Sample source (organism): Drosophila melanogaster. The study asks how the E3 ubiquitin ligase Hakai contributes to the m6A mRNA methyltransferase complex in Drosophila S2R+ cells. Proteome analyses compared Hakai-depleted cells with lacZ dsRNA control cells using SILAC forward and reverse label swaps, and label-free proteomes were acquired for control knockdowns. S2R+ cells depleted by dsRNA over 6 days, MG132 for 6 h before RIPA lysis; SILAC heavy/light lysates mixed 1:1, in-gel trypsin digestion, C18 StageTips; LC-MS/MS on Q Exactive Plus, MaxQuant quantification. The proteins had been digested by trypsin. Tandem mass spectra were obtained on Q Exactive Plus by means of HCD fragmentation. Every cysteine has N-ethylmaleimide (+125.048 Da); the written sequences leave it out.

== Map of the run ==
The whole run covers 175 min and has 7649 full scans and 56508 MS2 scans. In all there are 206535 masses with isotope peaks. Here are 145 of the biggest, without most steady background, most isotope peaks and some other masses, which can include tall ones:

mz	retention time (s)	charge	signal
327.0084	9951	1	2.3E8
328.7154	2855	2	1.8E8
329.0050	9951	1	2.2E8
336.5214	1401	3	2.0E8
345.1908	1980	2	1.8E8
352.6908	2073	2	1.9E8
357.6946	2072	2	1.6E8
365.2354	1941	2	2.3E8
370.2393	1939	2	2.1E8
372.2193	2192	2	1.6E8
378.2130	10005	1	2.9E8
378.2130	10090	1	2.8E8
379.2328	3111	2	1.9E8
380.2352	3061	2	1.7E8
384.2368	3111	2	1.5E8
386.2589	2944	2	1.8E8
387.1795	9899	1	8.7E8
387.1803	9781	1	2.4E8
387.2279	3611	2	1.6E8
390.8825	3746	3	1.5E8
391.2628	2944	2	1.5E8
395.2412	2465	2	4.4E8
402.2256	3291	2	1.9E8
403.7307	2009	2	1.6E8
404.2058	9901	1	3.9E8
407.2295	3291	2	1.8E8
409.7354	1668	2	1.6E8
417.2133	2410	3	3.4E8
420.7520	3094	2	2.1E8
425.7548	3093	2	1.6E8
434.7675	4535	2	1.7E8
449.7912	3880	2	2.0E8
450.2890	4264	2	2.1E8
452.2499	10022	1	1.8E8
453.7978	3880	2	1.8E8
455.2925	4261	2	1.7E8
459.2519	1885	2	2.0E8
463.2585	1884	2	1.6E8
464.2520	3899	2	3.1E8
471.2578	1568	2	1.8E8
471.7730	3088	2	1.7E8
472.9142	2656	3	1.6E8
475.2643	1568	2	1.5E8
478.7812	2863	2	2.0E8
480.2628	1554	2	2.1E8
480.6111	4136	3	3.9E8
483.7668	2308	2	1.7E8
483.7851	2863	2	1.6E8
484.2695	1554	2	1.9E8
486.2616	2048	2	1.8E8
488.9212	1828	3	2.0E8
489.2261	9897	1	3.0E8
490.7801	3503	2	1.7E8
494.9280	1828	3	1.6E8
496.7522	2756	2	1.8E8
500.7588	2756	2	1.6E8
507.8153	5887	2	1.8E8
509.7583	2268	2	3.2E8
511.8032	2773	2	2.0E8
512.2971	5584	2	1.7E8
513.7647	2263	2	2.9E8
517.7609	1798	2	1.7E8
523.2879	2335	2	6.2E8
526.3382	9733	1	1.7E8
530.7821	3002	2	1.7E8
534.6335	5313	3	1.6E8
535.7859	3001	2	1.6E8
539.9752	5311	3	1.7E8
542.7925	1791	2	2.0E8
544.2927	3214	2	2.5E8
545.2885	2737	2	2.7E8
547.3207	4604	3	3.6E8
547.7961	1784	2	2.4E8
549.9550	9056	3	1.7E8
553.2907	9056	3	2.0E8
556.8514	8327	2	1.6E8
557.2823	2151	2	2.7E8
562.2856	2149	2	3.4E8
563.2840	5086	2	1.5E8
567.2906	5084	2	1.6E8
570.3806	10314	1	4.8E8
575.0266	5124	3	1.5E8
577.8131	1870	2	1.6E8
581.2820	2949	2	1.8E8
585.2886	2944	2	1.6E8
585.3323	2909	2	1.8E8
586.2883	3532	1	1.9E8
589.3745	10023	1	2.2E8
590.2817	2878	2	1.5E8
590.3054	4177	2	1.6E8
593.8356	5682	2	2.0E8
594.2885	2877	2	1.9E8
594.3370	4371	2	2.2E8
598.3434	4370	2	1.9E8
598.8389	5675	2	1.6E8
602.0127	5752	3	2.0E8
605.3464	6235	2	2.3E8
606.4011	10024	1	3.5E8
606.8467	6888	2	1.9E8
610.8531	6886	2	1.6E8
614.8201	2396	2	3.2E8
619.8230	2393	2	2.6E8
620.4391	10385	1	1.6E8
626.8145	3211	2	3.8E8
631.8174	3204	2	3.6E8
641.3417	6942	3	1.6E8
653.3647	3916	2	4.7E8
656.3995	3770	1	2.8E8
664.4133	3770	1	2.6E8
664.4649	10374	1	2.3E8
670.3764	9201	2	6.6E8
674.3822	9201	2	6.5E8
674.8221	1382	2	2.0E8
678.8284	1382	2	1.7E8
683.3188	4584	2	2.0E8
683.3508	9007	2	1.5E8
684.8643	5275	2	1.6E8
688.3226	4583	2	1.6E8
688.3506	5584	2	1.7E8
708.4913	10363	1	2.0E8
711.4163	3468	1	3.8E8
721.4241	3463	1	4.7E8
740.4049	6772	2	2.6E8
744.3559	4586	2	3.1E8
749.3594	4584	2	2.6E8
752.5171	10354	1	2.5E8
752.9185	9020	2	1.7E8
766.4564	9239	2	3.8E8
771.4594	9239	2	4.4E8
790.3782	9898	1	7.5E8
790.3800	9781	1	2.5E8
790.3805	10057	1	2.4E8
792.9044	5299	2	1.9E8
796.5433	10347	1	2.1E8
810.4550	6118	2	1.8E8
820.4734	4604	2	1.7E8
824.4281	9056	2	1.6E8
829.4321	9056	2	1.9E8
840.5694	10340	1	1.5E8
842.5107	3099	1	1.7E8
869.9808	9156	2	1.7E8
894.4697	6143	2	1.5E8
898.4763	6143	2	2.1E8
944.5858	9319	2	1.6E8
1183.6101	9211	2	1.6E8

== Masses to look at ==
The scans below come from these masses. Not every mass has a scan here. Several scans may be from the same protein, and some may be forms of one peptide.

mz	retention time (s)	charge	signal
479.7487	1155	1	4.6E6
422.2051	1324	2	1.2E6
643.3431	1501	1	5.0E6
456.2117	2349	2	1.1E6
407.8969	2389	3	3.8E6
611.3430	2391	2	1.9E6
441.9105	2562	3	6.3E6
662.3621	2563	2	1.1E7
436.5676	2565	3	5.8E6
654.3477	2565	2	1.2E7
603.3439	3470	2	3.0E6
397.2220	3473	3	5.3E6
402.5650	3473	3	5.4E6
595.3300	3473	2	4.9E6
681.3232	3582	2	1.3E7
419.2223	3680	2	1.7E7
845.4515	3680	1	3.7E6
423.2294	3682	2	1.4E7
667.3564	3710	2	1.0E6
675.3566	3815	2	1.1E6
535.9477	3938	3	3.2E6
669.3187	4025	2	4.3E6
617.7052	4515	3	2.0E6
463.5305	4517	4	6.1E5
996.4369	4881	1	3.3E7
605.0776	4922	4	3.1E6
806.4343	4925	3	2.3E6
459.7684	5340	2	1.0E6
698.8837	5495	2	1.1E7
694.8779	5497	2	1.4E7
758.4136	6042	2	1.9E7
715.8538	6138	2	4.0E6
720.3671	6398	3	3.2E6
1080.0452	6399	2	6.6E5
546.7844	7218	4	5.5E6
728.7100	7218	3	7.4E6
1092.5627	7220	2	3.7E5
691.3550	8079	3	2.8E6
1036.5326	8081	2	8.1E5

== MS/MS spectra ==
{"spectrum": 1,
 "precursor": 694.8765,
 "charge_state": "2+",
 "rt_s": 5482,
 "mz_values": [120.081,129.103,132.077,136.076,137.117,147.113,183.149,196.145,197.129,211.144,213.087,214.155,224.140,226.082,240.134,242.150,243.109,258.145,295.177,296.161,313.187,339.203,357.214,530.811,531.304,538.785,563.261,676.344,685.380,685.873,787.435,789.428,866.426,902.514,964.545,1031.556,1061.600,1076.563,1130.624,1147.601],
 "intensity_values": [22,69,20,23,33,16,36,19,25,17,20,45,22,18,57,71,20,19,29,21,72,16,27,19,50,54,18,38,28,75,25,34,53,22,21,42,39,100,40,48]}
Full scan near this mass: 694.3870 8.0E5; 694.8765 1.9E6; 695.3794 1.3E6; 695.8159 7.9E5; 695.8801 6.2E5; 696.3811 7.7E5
Peaks accounted for:
y1	147.113
y7	866.426
y9	1076.563
y9++	538.785
y10	1147.601
b2	242.150
b3	313.187
y1-H2O	129.103
y2-H2O	258.145
b2-H2O	224.140
b3-H2O	295.177
b3-NH3	296.161
a2	214.155
precursor-H2O++	685.873
int PI-CO	183.149
int PI	211.144
Y immonium	136.076
Proposed peptides:
1. QLAPIYDQLAEK, fairly confident, 90%

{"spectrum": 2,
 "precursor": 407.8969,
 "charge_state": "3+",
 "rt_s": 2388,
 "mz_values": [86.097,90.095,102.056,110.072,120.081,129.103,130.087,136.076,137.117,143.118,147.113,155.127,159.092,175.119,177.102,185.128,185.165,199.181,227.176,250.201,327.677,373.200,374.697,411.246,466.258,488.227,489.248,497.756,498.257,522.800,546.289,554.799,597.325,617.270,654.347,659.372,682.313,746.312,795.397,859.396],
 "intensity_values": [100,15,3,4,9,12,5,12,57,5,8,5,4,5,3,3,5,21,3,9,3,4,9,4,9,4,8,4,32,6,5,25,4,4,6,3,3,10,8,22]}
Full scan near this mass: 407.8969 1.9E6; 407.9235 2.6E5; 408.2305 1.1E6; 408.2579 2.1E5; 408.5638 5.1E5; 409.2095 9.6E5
Peaks accounted for:
y1	155.127
y3	373.200
y4	488.227
y5	617.270
y6	746.312
y7	859.396
y8++	498.257
y9++	554.799
b2	227.176
y1-H2O	137.117
y6-CH4SO	682.313
y7-CH4SO	795.397
y8-CH4SO++	466.258
y8-H2O++	489.248
y9-CH4SO++	522.800
y9-NH3++	546.289
a2	199.181
int IK(+8.01)	250.201
L/I immonium	86.097
E immonium	102.056
Proposed peptides:
1. LIK(+8.01)LEEDM(+15.99)AK(+8.01), confident, 99%

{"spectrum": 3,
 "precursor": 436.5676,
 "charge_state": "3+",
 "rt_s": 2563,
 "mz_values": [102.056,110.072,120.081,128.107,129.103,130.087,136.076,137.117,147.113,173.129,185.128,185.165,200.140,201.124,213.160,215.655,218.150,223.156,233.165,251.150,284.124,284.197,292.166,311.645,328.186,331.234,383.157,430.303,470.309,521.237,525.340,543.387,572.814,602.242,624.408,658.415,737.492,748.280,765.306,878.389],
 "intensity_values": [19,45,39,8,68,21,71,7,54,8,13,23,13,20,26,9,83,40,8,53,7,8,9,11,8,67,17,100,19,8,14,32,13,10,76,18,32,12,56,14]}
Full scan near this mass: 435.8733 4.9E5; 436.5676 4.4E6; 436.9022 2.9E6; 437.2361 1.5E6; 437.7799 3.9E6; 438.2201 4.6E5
Peaks accounted for:
y1	147.113
y2	218.150
y3	331.234
y4	430.303
y4++	215.655
y5	543.387
y6	658.415
y10++	572.814
b2	292.166
b4	521.237
b6	765.306
b6++	383.157
b7	878.389
y1-H2O	129.103
y1-NH3	130.087
y2-H2O	200.140
y2-NH3	201.124
b6-NH3	748.280
int IA	185.128
int IV-CO	185.165
int IV	213.160
int VIA	284.197
int DIV	328.186
E immonium	102.056
Y immonium	136.076
Proposed peptides:
1. YKDNEDIVIAK, confident, 99%

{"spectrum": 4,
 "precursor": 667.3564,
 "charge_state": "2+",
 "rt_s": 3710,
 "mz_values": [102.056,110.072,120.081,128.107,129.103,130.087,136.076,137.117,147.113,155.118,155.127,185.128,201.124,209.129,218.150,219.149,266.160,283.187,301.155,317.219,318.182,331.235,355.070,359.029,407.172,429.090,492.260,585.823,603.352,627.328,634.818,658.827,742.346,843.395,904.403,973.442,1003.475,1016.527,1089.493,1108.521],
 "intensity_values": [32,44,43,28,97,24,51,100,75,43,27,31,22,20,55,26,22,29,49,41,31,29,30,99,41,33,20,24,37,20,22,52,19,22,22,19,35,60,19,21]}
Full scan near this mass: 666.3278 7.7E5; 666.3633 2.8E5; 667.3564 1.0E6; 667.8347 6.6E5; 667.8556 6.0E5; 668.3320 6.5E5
Compared with scan 3, this peptide measures about 26.02 Da heavier. Shared peaks include scan 3's y1, y2 and y3. Moved by the same mass: scan 3's b2 to 318.182, b7 to 904.403.
Peaks accounted for:
y1	147.113
y2	218.150
y3	331.235
y9	1016.527
b2	318.182
b7	904.403
b8	1003.475
y1-H2O	129.103
y1-NH3	130.087
y2-NH3	201.124
b2-NH3	301.155
E immonium	102.056
Y immonium	136.076
Proposed peptides:
1. (+26.02)-YKDNEDIVIAK, leaning, 75%

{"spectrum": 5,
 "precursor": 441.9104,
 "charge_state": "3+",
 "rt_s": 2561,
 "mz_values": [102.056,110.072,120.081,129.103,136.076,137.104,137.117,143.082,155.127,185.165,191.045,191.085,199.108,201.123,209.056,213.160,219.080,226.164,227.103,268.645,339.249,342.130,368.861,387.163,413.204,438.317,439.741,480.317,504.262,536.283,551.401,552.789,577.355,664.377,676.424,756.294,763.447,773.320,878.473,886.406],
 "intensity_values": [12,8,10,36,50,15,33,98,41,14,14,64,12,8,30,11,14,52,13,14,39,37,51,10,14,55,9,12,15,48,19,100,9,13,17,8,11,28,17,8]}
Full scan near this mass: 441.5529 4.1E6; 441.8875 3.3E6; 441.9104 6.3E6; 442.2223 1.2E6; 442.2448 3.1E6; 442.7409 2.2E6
Peaks accounted for:
y1	155.127
y2	226.164
y3	339.249
y4	438.317
y5	551.401
b6	773.320
b6++	387.163
b7	886.406
y1-H2O	137.117
y9-NH3++	504.262
b6-NH3	756.294
E immonium	102.056
Y immonium	136.076
Proposed peptides:
1. YK(+8.01)DNEDIVIAK(+8.01), confident, 99%

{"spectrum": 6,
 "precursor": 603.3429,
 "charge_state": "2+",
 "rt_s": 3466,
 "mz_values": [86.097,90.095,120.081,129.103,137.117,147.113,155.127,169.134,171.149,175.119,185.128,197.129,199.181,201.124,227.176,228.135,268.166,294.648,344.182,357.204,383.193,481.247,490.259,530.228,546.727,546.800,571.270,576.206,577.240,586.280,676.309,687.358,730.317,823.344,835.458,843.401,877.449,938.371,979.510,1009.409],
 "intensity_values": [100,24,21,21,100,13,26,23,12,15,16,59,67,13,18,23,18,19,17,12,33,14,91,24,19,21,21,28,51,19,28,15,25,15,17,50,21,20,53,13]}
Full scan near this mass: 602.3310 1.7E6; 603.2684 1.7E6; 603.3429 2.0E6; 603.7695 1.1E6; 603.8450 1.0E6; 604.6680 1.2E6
Compared with scan 2, this peptide measures about 16.00 Da lighter. Shared peaks include that scan's b2 and y1. Moved by the same mass, divided by the ion's charge: scan 2's y3 to 357.204, y6 to 730.317, y7 to 843.401, y8++ to 490.259, y9++ to 546.800.
Peaks accounted for:
y1	155.127
y3	357.204
y6	730.317
y7	843.401
y8	979.510
y8++	490.259
y9++	546.800
b2	227.176
y1-H2O	137.117
a2	199.181
L/I immonium	86.097
Proposed peptides:
1. LIK(+8.01)LEEDMAK(+8.01), confident, 99%

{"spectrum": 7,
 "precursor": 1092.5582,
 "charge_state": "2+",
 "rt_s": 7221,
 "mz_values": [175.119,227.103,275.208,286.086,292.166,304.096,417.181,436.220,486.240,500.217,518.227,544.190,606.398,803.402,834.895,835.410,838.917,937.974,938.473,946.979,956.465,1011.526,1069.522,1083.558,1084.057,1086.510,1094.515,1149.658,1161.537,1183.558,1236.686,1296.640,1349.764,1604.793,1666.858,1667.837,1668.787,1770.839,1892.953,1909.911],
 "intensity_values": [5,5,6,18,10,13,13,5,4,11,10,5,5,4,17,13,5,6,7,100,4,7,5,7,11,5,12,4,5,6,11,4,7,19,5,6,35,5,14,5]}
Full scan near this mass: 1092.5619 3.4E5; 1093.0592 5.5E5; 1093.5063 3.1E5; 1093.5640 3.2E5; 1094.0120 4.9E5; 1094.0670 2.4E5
Peaks accounted for:
y2	275.208
y5	606.398
y10	1149.658
y11	1236.686
y12	1349.764
y15	1666.858
y17	1892.953
y17++	946.979
b2	292.166
b17	1909.911
y17-H2O++	937.974
y17-NH3++	938.473
precursor-H2O++	1083.558
int PE	227.103
int PESDD	544.190
precursor-H2O++ M+1	1084.057
Proposed peptides:
1. YKPESDDLSAETIEAFLKK, fairly confident, 90%

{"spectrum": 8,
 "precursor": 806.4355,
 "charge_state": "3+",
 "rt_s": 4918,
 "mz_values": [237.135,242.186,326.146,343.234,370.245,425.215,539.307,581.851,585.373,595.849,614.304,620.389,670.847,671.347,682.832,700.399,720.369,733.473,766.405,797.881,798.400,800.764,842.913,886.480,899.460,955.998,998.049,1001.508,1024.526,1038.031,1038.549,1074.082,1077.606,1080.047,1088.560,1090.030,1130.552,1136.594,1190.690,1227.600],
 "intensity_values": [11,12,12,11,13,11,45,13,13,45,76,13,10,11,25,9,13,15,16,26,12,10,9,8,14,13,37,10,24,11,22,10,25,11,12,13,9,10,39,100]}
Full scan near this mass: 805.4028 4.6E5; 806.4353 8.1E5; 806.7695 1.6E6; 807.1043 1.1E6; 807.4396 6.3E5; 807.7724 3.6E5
Peaks accounted for:
y3	343.234
y5	585.373
y6	700.399
y7	886.480
y8	1001.508
y9	1130.552
y10	1227.600
y10++	614.304
y11++	670.847
y14++	842.913
y15++	899.460
y16++	955.998
y17++	1024.526
y18++	1088.560
b2	242.186
b3	370.245
b5	620.389
b6	733.473
b9	1077.606
b9++	539.307
b10	1190.690
b10++	595.849
b13++	766.405
b17++	1038.031
y18-NH3++	1080.047
precursor-NH3+++	800.764
y11++ M+1	671.347
Proposed peptides:
1. LKQHLLSQELPEDWDKNPVK, confident, 99%

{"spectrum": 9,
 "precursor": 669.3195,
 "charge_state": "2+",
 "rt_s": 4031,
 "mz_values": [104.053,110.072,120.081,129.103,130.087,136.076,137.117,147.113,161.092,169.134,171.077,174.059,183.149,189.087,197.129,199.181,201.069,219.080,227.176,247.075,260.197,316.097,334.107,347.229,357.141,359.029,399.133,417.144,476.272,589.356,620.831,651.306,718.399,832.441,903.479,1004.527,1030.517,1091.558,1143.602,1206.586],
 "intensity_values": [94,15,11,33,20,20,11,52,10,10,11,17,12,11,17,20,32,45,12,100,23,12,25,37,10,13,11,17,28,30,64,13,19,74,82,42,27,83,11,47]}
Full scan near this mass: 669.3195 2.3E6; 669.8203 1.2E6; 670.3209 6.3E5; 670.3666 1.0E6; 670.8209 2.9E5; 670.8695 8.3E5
Peaks accounted for:
y1	147.113
y2	260.197
y3	347.229
y4	476.272
y5	589.356
y6	718.399
y7	832.441
y8	903.479
y9	1004.527
y10	1091.558
y11	1206.586
b2	247.075
b3	334.107
y1-H2O	129.103
y1-NH3	130.087
b3-H2O	316.097
b4-H2O	417.144
a2	219.080
int ST-CO	161.092
int ST-H2O	171.077
int ST	189.087
M immonium	104.053
Proposed peptides:
1. MDSTANELESIK, confident, 99%

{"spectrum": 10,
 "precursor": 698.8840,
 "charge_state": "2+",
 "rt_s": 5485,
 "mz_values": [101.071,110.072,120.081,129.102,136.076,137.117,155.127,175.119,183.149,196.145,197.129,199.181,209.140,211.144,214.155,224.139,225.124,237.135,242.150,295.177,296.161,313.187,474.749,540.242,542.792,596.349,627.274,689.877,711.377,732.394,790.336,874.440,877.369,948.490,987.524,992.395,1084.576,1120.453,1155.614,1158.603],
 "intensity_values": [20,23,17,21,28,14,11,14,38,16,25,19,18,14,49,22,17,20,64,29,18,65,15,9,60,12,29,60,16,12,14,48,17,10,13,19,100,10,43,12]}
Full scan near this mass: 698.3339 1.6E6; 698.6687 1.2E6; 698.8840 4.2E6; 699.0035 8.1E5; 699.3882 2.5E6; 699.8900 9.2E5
Against scan 1, the neutral mass is about 8.02 Da heavier. Recurring here: scan 1's b2 and b3. Moved by the same mass, divided by the ion's charge: that scan's y1 to 155.127, y7 to 874.440, y9 to 1084.576, y9++ to 542.792, y10 to 1155.614.
Peaks accounted for:
y1	155.127
y5	596.349
y6	711.377
y7	874.440
y8	987.524
y9	1084.576
y9++	542.792
y10	1155.614
b2	242.150
b3	313.187
y1-H2O	137.117
b2-H2O	224.139
b2-NH3	225.124
b3-H2O	295.177
b3-NH3	296.161
a1	101.071
a2	214.155
precursor-H2O++	689.877
int PI-CO	183.149
int PI	211.144
Y immonium	136.076
Proposed peptides:
1. QLAPIYDQLAEK(+8.01), confident, 99%

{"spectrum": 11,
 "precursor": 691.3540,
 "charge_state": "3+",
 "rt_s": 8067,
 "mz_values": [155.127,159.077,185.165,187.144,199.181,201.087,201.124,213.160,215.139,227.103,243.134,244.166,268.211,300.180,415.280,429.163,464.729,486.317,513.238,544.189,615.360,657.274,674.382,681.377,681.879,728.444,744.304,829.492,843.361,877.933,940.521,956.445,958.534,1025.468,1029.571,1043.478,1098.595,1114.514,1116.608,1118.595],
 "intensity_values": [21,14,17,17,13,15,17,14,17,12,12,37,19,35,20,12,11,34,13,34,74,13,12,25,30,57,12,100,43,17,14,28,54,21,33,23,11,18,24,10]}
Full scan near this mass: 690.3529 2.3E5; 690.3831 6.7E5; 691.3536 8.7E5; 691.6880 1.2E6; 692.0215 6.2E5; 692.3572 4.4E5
Peaks accounted for:
y1	155.127
y2	268.211
y3	415.280
y4	486.317
y5	615.360
y6	728.444
y7	829.492
y8	958.534
y9	1029.571
y10	1116.608
b2	300.180
b7	843.361
b8	956.445
b9	1043.478
b10	1114.514
y8-H2O	940.521
y10-H2O	1098.595
y16-H2O++	877.933
b9-H2O	1025.468
b9-H2O++	513.238
int SA	159.077
int TI-CO	187.144
int AE	201.087
int LS	201.124
int TI	215.139
int PE	227.103
int IE	243.134
int PESD	429.163
int PESDD	544.189
int PESDDL	657.274
Proposed peptides:
1. YK(+8.01)PESDDLSAETIEAFLK(+8.01), confident, 99%

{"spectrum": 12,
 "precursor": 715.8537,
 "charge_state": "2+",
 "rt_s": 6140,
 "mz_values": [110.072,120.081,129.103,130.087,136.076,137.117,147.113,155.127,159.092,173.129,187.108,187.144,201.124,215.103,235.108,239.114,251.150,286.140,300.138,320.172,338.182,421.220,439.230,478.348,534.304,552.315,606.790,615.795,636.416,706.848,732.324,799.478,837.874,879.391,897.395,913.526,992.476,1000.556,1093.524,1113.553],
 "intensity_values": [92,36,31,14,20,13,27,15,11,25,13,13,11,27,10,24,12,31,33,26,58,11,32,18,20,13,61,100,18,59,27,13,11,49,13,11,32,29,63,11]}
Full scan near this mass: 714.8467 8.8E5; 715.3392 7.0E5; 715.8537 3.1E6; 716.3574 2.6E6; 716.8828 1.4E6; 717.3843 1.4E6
Peaks accounted for: no ion series assigned
Proposed peptides: none found

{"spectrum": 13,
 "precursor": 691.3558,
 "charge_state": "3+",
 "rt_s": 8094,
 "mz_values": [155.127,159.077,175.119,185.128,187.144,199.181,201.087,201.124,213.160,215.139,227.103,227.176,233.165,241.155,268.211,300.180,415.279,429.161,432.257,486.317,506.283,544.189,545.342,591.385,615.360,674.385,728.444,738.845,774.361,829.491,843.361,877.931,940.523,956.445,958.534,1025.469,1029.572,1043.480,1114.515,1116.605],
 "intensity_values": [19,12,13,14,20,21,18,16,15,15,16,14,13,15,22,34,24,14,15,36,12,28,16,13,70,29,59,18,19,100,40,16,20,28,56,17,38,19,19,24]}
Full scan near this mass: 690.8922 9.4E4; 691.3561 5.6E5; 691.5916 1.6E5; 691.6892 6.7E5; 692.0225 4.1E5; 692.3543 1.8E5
Same precursor as scan 11 and at about the same time. The peaks in common include scan 11's y3, y4, y5, y6, y7, y8, y9 and y10.
Peaks accounted for:
y1	155.127
y2	268.211
y3	415.279
y4	486.317
y5	615.360
y6	728.444
y7	829.491
y8	958.534
y9	1029.572
y10	1116.605
b2	300.180
b7	843.361
b8	956.445
b9	1043.480
b10	1114.515
y8-H2O	940.523
y9-H2O++	506.283
y16-H2O++	877.931
b9-H2O	1025.469
int SA	159.077
int TI-CO	187.144
int AE	201.087
int LS	201.124
int TI	215.139
int PE	227.103
int PESD	429.161
int PESDD	544.189
Proposed peptides:
1. YK(+8.01)PESDDLSAETIEAFLK(+8.01), confident, 99%

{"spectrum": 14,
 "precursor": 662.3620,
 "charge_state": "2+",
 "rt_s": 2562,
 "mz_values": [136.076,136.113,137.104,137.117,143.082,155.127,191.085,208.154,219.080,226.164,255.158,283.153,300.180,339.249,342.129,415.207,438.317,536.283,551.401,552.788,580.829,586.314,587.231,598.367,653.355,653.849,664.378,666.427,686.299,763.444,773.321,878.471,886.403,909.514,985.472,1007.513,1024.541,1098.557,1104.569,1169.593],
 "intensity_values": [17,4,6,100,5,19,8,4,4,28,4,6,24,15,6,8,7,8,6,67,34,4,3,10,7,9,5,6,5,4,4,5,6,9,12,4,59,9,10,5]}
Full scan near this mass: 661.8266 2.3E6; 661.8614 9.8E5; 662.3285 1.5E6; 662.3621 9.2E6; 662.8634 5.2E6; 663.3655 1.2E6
The same neutral mass as scan 5, at another charge and at about the same time. Shared peaks include scan 5's b6, b7, y1, y2, y3, y4 and y5.
Peaks accounted for:
y1	155.127
y2	226.164
y3	339.249
y4	438.317
y5	551.401
y6	666.427
y8	909.514
y9	1024.541
y10++	580.829
b2	300.180
b3	415.207
b6	773.321
b7	886.403
b8	985.472
b9	1098.557
b10	1169.593
y1-H2O	137.117
y2-H2O	208.154
y9-NH3	1007.513
b2-NH3	283.153
precursor-H2O++	653.355
precursor-NH3++	653.849
Y immonium	136.076
Proposed peptides:
1. YK(+8.01)DNEDIVIAK(+8.01), confident, 99%

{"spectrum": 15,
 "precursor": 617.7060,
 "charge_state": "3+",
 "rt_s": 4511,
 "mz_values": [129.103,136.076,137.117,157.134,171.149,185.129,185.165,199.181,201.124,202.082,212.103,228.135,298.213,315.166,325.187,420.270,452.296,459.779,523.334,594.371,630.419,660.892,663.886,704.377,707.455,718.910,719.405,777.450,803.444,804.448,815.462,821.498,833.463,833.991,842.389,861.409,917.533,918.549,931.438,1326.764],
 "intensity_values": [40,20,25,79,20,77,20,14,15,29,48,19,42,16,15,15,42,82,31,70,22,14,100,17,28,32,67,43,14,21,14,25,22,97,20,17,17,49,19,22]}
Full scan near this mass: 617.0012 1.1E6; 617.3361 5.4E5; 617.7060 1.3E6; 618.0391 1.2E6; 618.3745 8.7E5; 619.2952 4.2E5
Peaks accounted for:
y5	630.419
y11	1326.764
y11++	663.886
y13++	777.450
y14++	833.991
b2	185.129
b3	298.213
y1-H2O	129.103
y12-H2O++	718.910
y12-NH3++	719.405
a2	157.134
int VQ	228.135
int VQP	325.187
Proposed peptides:
1. ALLVQPEKNEVLEIKK, fairly confident, 90%

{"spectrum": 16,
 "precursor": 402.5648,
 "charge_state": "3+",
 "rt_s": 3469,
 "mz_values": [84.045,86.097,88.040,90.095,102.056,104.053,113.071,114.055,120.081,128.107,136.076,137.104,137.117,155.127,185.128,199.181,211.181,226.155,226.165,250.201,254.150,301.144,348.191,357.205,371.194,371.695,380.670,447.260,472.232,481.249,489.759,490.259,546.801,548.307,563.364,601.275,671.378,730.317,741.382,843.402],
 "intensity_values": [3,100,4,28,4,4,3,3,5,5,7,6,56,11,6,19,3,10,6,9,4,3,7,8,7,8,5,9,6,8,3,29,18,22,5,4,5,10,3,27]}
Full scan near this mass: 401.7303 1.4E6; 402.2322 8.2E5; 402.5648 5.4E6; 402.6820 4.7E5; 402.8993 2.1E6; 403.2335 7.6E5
The same neutral mass as scan 6, at another charge and at about the same time. The peaks in common include scan 6's y1, y3, y6, y7, y8++ and y9++.
Peaks accounted for:
y1	155.127
y2	226.165
y3	357.205
y4	472.232
y5	601.275
y5++	301.144
y6	730.317
y7	843.402
y8++	490.259
y9++	546.801
y1-H2O	137.117
y8-H2O++	481.249
a2	199.181
int IK(+8.01)	250.201
E-H2O immonium	84.045
L/I immonium	86.097
D immonium	88.040
E immonium	102.056
M immonium	104.053
Proposed peptides:
1. LIK(+8.01)LEEDMAK(+8.01), confident, 99%

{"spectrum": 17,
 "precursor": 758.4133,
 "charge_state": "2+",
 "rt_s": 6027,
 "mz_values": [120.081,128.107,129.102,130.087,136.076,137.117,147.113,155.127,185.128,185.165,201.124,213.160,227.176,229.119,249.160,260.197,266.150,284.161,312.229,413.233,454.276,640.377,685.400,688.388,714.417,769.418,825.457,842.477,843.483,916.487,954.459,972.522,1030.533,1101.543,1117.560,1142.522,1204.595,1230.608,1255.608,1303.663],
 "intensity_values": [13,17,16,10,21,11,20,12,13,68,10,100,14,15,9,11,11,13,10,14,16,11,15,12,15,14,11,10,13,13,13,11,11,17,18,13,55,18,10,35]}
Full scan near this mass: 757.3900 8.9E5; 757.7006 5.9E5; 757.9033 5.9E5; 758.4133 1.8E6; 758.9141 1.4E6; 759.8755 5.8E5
Peaks accounted for:
y1	155.127
y4	454.276
y6	640.377
y7	769.418
y8	916.487
y9	1030.533
y10	1117.560
y11	1204.595
y12	1303.663
b2	213.160
b3	312.229
y1-H2O	137.117
a2	185.165
int AL	185.128
int LD-CO	201.124
int LD	229.119
F immonium	120.081
Proposed peptides:
1. VLVSSNFESVALDK(+8.01), confident, 99%

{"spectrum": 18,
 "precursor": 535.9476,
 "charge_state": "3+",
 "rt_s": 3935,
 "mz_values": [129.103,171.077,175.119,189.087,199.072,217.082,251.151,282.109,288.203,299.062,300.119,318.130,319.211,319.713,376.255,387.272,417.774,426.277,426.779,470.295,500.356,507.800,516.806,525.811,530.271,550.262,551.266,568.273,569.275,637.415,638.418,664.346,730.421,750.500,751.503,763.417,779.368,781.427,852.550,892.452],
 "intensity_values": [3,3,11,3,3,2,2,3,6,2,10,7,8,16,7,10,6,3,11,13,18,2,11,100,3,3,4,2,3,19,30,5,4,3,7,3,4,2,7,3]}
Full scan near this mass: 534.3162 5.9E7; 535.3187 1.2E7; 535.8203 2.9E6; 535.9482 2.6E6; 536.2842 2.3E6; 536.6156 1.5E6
Peaks accounted for:
y1	175.119
y5	664.346
y6	779.368
y7	892.452
precursor-NH3+++	530.271
Proposed peptides:
1. KEDNKVIDFNLDR, fairly confident, 90%

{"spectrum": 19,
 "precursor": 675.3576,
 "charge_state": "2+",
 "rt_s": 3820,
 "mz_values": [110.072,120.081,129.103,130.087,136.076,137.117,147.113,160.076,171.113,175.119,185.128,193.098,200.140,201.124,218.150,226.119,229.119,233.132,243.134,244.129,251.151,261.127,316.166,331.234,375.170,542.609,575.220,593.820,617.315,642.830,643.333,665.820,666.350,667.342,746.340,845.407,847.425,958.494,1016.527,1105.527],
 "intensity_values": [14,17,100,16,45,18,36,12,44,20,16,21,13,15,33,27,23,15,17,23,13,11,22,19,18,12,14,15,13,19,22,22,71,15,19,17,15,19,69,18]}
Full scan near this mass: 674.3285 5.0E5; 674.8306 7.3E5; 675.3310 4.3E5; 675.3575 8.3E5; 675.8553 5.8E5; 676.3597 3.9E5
Peaks accounted for:
y1	147.113
y2	218.150
y3	331.234
y9	1016.527
y1-H2O	129.103
y1-NH3	130.087
y2-H2O	200.140
y2-NH3	201.124
b2-H2O	316.166
precursor-H2O++	666.350
Y immonium	136.076
Proposed peptides:
1. (+42.01)-YKDNEDIVIAK, tentative, 40%

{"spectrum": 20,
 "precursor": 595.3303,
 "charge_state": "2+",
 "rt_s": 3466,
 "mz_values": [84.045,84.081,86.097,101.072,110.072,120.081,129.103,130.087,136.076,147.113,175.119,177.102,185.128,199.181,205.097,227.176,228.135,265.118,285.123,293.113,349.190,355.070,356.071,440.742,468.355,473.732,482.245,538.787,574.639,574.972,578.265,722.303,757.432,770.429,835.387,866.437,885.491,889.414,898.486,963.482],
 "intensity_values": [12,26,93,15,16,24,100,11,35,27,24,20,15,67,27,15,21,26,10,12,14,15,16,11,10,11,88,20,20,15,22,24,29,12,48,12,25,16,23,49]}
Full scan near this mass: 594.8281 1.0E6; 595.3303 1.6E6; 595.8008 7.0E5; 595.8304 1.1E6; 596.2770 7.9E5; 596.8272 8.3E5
Relative to scan 6, the neutral mass is about 16.03 Da lighter. Shared peaks include that scan's b2. Shifted by that mass, divided by the ion's charge: scan 6's y8 to 963.482, y8++ to 482.245, y9++ to 538.787.
Peaks accounted for:
y1	147.113
y3	349.190
y6	722.303
y7	835.387
y8	963.482
y8++	482.245
y9++	538.787
b2	227.176
b4	468.355
y1-H2O	129.103
y1-NH3	130.087
y8-NH3++	473.732
a2	199.181
E-H2O immonium	84.045
K-NH3 immonium	84.081
L/I immonium	86.097
Proposed peptides:
1. LIKLEEDMAK, confident, 99%

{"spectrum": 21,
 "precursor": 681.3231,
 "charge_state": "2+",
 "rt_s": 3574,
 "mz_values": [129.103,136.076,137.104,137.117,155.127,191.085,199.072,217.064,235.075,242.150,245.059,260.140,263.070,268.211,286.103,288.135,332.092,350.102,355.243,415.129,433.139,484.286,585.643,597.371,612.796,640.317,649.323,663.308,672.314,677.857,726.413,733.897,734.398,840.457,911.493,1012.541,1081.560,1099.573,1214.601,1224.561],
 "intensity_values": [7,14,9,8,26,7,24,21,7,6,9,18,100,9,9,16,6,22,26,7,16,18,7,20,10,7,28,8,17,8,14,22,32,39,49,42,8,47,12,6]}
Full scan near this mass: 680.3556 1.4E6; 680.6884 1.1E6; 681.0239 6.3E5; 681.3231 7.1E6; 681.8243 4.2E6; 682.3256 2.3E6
Peaks accounted for:
y1	155.127
y2	268.211
y3	355.243
y4	484.286
y5	597.371
y6	726.413
y7	840.457
y8	911.493
y9	1012.541
y10	1099.573
y11	1214.601
b2	263.070
b3	350.102
y1-H2O	137.117
y10-H2O	1081.560
b2-CH4SO	199.072
b2-H2O	245.059
b3-CH4SO	286.103
b3-H2O	332.092
b4-H2O	433.139
a2	235.075
precursor-CH4SO++	649.323
precursor-H2O++	672.314
Proposed peptides:
1. M(+15.99)DSTANELESIK(+8.01), confident, 99%

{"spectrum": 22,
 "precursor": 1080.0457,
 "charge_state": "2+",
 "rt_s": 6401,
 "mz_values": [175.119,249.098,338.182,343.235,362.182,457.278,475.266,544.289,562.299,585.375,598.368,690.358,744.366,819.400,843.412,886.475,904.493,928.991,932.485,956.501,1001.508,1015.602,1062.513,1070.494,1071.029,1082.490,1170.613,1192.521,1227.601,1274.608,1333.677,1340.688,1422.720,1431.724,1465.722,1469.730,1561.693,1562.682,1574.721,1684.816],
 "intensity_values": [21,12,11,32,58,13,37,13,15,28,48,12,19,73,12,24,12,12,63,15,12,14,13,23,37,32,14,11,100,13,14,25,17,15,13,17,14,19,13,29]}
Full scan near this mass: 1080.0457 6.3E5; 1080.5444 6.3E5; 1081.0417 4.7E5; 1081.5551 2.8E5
Against scan 8, this peptide measures about 258.21 Da lighter. Recurring here: scan 8's y3, y5, y7, y8 and y10. Shifted by that mass: scan 8's b5 to 362.182 (b3 here), b6 to 475.266 (b4 here), b9 to 819.400 (b7 here), b10 to 932.485 (b8 here).
Peaks accounted for:
y3	343.235
y4	457.278
y5	585.375
y7	886.475
y8	1001.508
y10	1227.601
y11	1340.688
y12	1469.730
y14	1684.816
b2	249.098
b3	362.182
b4	475.266
b5	562.299
b6	690.358
b7	819.400
b8	932.485
b13	1574.721
b5-H2O	544.289
a8	904.493
precursor-H2O++	1071.029
Proposed peptides:
1. (-17.03)-QHLLSQELPEDWDKNPVK, confident, 99%

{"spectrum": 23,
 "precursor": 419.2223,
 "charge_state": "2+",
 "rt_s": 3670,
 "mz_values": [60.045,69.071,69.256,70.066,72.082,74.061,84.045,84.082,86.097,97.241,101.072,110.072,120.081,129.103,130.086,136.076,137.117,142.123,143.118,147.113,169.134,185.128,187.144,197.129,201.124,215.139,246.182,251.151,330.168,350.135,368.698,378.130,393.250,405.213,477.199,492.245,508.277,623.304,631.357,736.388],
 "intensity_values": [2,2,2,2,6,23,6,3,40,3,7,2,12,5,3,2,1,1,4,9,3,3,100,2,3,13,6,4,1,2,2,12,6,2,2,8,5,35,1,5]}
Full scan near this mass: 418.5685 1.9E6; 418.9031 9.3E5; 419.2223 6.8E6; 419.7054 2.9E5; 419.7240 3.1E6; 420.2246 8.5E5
Peaks accounted for:
y1	147.113
y2	246.182
y3	393.250
y4	508.277
y5	623.304
y6	736.388
y6++	368.698
b2	215.139
b3	330.168
y1-H2O	129.103
y1-NH3	130.086
b2-H2O	197.129
a1	74.061
a2	187.144
int DDF	378.130
int DDFV	477.199
V immonium	72.082
K-NH3 immonium	84.082
L/I immonium	86.097
F immonium	120.081
Proposed peptides:
1. TLDDFVK, confident, 99%

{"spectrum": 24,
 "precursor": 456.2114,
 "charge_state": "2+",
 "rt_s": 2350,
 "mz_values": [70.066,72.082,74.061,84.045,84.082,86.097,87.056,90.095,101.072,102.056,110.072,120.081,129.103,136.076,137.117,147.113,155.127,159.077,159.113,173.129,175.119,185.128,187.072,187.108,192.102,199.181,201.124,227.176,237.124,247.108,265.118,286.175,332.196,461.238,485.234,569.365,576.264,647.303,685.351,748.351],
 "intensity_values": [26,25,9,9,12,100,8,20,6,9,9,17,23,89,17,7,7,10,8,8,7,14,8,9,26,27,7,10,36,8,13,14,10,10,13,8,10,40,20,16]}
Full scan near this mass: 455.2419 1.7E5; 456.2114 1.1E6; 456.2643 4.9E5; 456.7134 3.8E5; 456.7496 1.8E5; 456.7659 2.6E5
Peaks accounted for: no ion series assigned
Proposed peptides: no reliable match

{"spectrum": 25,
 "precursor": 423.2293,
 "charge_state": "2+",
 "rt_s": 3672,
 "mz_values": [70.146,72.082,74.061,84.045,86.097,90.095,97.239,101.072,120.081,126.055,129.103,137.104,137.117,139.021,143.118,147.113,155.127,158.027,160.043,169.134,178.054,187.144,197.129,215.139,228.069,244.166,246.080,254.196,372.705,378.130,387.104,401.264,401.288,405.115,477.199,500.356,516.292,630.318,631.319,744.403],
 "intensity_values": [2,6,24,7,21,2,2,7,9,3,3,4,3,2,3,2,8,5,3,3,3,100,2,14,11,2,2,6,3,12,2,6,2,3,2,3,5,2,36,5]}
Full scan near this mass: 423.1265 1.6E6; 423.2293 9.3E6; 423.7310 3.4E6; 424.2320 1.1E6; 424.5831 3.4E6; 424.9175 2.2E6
Compared with scan 23, this peptide measures about 8.01 Da heavier. The peaks in common include scan 23's b2. Moved by the same mass: that scan's y1 to 155.127, y2 to 254.196, y3 to 401.264, y4 to 516.292, y5 to 631.319.
Peaks accounted for:
y1	155.127
y2	254.196
y3	401.264
y4	516.292
y5	631.319
y6	744.403
y6++	372.705
b2	215.139
y1-H2O	137.117
b2-H2O	197.129
a1	74.061
a2	187.144
int DDF	378.130
int DDFV	477.199
V immonium	72.082
L/I immonium	86.097
F immonium	120.081
Proposed peptides:
1. TLDDFVK(+8.01), confident, 99%

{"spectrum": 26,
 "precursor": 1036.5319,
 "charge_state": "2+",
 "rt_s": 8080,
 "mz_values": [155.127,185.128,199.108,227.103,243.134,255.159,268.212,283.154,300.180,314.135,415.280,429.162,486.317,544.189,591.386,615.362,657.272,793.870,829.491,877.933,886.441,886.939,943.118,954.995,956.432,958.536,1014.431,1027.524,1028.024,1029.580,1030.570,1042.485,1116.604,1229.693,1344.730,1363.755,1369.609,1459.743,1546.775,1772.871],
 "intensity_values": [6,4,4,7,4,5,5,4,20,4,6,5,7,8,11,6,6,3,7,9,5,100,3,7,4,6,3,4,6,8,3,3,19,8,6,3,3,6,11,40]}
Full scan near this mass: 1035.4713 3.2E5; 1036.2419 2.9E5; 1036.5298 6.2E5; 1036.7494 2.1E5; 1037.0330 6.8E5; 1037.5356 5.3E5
The same neutral mass as scan 13, at another charge and at about the same time. The peaks in common include that scan's y2, y3, y4, y5, y7, y8, y9 and y10.
Peaks accounted for:
y1	155.127
y2	268.212
y3	415.280
y4	486.317
y5	615.362
y7	829.491
y8	958.536
y9	1029.580
y10	1116.604
y11	1229.693
y13	1459.743
y14	1546.775
y16	1772.871
y16++	886.939
y17++	954.995
b2	300.180
b14++	793.870
y16-H2O++	877.933
b2-NH3	283.154
precursor-H2O++	1027.524
int PE-CO	199.108
int PE	227.103
int IE	243.134
int PES	314.135
int PESD	429.162
int PESDD	544.189
int PESDDL	657.272
precursor-H2O++ M+1	1028.024
Proposed peptides:
1. YK(+8.01)PESDDLSAETIEAFLK(+8.01), confident, 99%

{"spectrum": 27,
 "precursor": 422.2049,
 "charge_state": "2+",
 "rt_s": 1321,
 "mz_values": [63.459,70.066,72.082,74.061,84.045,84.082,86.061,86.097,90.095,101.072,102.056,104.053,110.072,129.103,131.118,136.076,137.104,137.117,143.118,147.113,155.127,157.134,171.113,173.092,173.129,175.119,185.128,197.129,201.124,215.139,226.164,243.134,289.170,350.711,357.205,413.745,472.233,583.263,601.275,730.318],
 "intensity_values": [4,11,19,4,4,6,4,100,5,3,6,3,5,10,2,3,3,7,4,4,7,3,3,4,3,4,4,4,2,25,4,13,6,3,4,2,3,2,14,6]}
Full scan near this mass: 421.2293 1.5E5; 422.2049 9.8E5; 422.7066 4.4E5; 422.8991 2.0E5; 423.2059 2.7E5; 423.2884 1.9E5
Relative to scan 6, this peptide measures about 362.28 Da lighter. The peaks in common include that scan's y1, y3 and y6.
Peaks accounted for:
y1	155.127
y2	226.164
y3	357.205
y4	472.233
y5	601.275
y6	730.318
b2	243.134
y1-H2O	137.117
y5-H2O	583.263
a2	215.139
E-H2O immonium	84.045
L/I immonium	86.097
E immonium	102.056
M immonium	104.053
Proposed peptides:
1. LEEDMAK(+8.01), confident, 99%

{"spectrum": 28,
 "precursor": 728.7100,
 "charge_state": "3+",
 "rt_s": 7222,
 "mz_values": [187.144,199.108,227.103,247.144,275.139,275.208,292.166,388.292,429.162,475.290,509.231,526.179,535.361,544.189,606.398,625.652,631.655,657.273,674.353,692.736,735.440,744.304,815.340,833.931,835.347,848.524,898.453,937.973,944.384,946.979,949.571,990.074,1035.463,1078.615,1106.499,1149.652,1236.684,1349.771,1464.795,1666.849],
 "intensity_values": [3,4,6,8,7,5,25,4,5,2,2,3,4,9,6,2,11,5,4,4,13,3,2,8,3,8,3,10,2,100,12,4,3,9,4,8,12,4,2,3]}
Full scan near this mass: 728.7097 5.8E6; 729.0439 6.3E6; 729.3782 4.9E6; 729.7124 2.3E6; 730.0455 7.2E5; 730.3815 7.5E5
The same neutral mass as scan 7, in a different charge state and at about the same time. Shared peaks include that scan's b2, y2, y5, y10, y11, y12, y15 and y17++.
Peaks accounted for:
y2	275.208
y3	388.292
y4	535.361
y5	606.398
y6	735.440
y7	848.524
y8	949.571
y8++	475.290
y9	1078.615
y10	1149.652
y11	1236.684
y12	1349.771
y13	1464.795
y15	1666.849
y15++	833.931
y16++	898.453
y17++	946.979
y17+++	631.655
y18+++	674.353
b2	292.166
b7	835.347
b9	1035.463
b10	1106.499
y17-H2O++	937.973
b2-NH3	275.139
b9-H2O++	509.231
int PE-CO	199.108
int PE	227.103
int PESD	429.162
int PESDD	544.189
int PESDDL	657.273
Proposed peptides:
1. YKPESDDLSAETIEAFLKK, confident, 99%

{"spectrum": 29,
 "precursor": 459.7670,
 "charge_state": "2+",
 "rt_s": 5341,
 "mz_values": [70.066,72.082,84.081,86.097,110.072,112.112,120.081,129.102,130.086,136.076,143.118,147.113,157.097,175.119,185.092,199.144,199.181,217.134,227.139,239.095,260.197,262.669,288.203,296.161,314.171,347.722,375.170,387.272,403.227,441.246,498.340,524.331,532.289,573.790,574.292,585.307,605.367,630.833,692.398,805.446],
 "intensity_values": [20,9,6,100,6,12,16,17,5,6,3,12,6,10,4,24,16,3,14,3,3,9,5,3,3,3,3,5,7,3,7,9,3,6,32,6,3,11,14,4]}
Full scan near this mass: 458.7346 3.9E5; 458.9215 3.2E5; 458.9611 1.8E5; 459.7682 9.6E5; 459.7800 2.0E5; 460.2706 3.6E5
Peaks accounted for: no ion series assigned
Proposed peptides: no reliable match

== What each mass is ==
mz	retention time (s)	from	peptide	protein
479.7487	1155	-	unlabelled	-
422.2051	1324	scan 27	LEEDMAK(+8.01)	Pdi
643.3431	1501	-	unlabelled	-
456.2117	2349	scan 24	unlabelled	-
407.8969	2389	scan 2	LIK(+8.01)LEEDM(+15.99)AK(+8.01)	Pdi
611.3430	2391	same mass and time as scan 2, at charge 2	LIK(+8.01)LEEDM(+15.99)AK(+8.01)	Pdi
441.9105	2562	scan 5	YK(+8.01)DNEDIVIAK(+8.01)	Pdi
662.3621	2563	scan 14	YK(+8.01)DNEDIVIAK(+8.01)	Pdi
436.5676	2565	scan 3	YKDNEDIVIAK	Pdi
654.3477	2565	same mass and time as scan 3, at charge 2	YKDNEDIVIAK	Pdi
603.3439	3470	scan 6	LIK(+8.01)LEEDMAK(+8.01)	Pdi
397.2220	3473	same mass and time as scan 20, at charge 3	LIKLEEDMAK	Pdi
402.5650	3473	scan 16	LIK(+8.01)LEEDMAK(+8.01)	Pdi
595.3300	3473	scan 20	LIKLEEDMAK	Pdi
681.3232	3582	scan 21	M(+15.99)DSTANELESIK(+8.01)	Pdi
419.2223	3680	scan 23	TLDDFVK	Pdi
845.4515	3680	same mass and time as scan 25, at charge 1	TLDDFVK(+8.01)	Pdi
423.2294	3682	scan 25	TLDDFVK(+8.01)	Pdi
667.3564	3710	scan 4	(+26.02)-YKDNEDIVIAK (uncertain)	Pdi, if the peptide is right
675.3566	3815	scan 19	(+42.01)-YKDNEDIVIAK (only a guess)	Pdi, if the peptide is right
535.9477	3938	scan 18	KEDNKVIDFNLDR	Pdi
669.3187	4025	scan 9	MDSTANELESIK	Pdi
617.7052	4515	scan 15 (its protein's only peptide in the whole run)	ALLVQPEKNEVLEIKK	Gpkow (rests on one peptide)
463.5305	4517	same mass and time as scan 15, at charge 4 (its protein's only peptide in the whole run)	ALLVQPEKNEVLEIKK	Gpkow (rests on one peptide)
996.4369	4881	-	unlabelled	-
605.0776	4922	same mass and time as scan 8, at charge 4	LKQHLLSQELPEDWDKNPVK	Pdi
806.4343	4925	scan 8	LKQHLLSQELPEDWDKNPVK	Pdi
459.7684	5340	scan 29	unlabelled	-
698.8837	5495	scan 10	QLAPIYDQLAEK(+8.01)	Pdi
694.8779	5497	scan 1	QLAPIYDQLAEK	Pdi
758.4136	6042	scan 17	VLVSSNFESVALDK(+8.01)	Pdi
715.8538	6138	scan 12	unlabelled	-
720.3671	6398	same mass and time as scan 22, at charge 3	(-17.03)-QHLLSQELPEDWDKNPVK	Pdi
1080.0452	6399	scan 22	(-17.03)-QHLLSQELPEDWDKNPVK	Pdi
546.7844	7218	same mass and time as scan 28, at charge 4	YKPESDDLSAETIEAFLKK	Pdi
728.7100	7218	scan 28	YKPESDDLSAETIEAFLKK	Pdi
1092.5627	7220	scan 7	YKPESDDLSAETIEAFLKK	Pdi
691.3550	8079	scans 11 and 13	YK(+8.01)PESDDLSAETIEAFLK(+8.01)	Pdi
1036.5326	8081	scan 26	YK(+8.01)PESDDLSAETIEAFLK(+8.01)	Pdi

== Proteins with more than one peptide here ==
- Scans 1, 2, 3, 5, 6, 7, 8, 9, 10, 11, 13, 14, 16, 17, 18, 20, 21, 22, 23, 25, 26, 27 and 28: 12 peptides of Protein disulfide-isomerase (Pdi, P54399). These scans cover residues 317-345, 351-384, 402-436 and 448-467 of its 496 residues. Scans 4 and 19 may belong here too.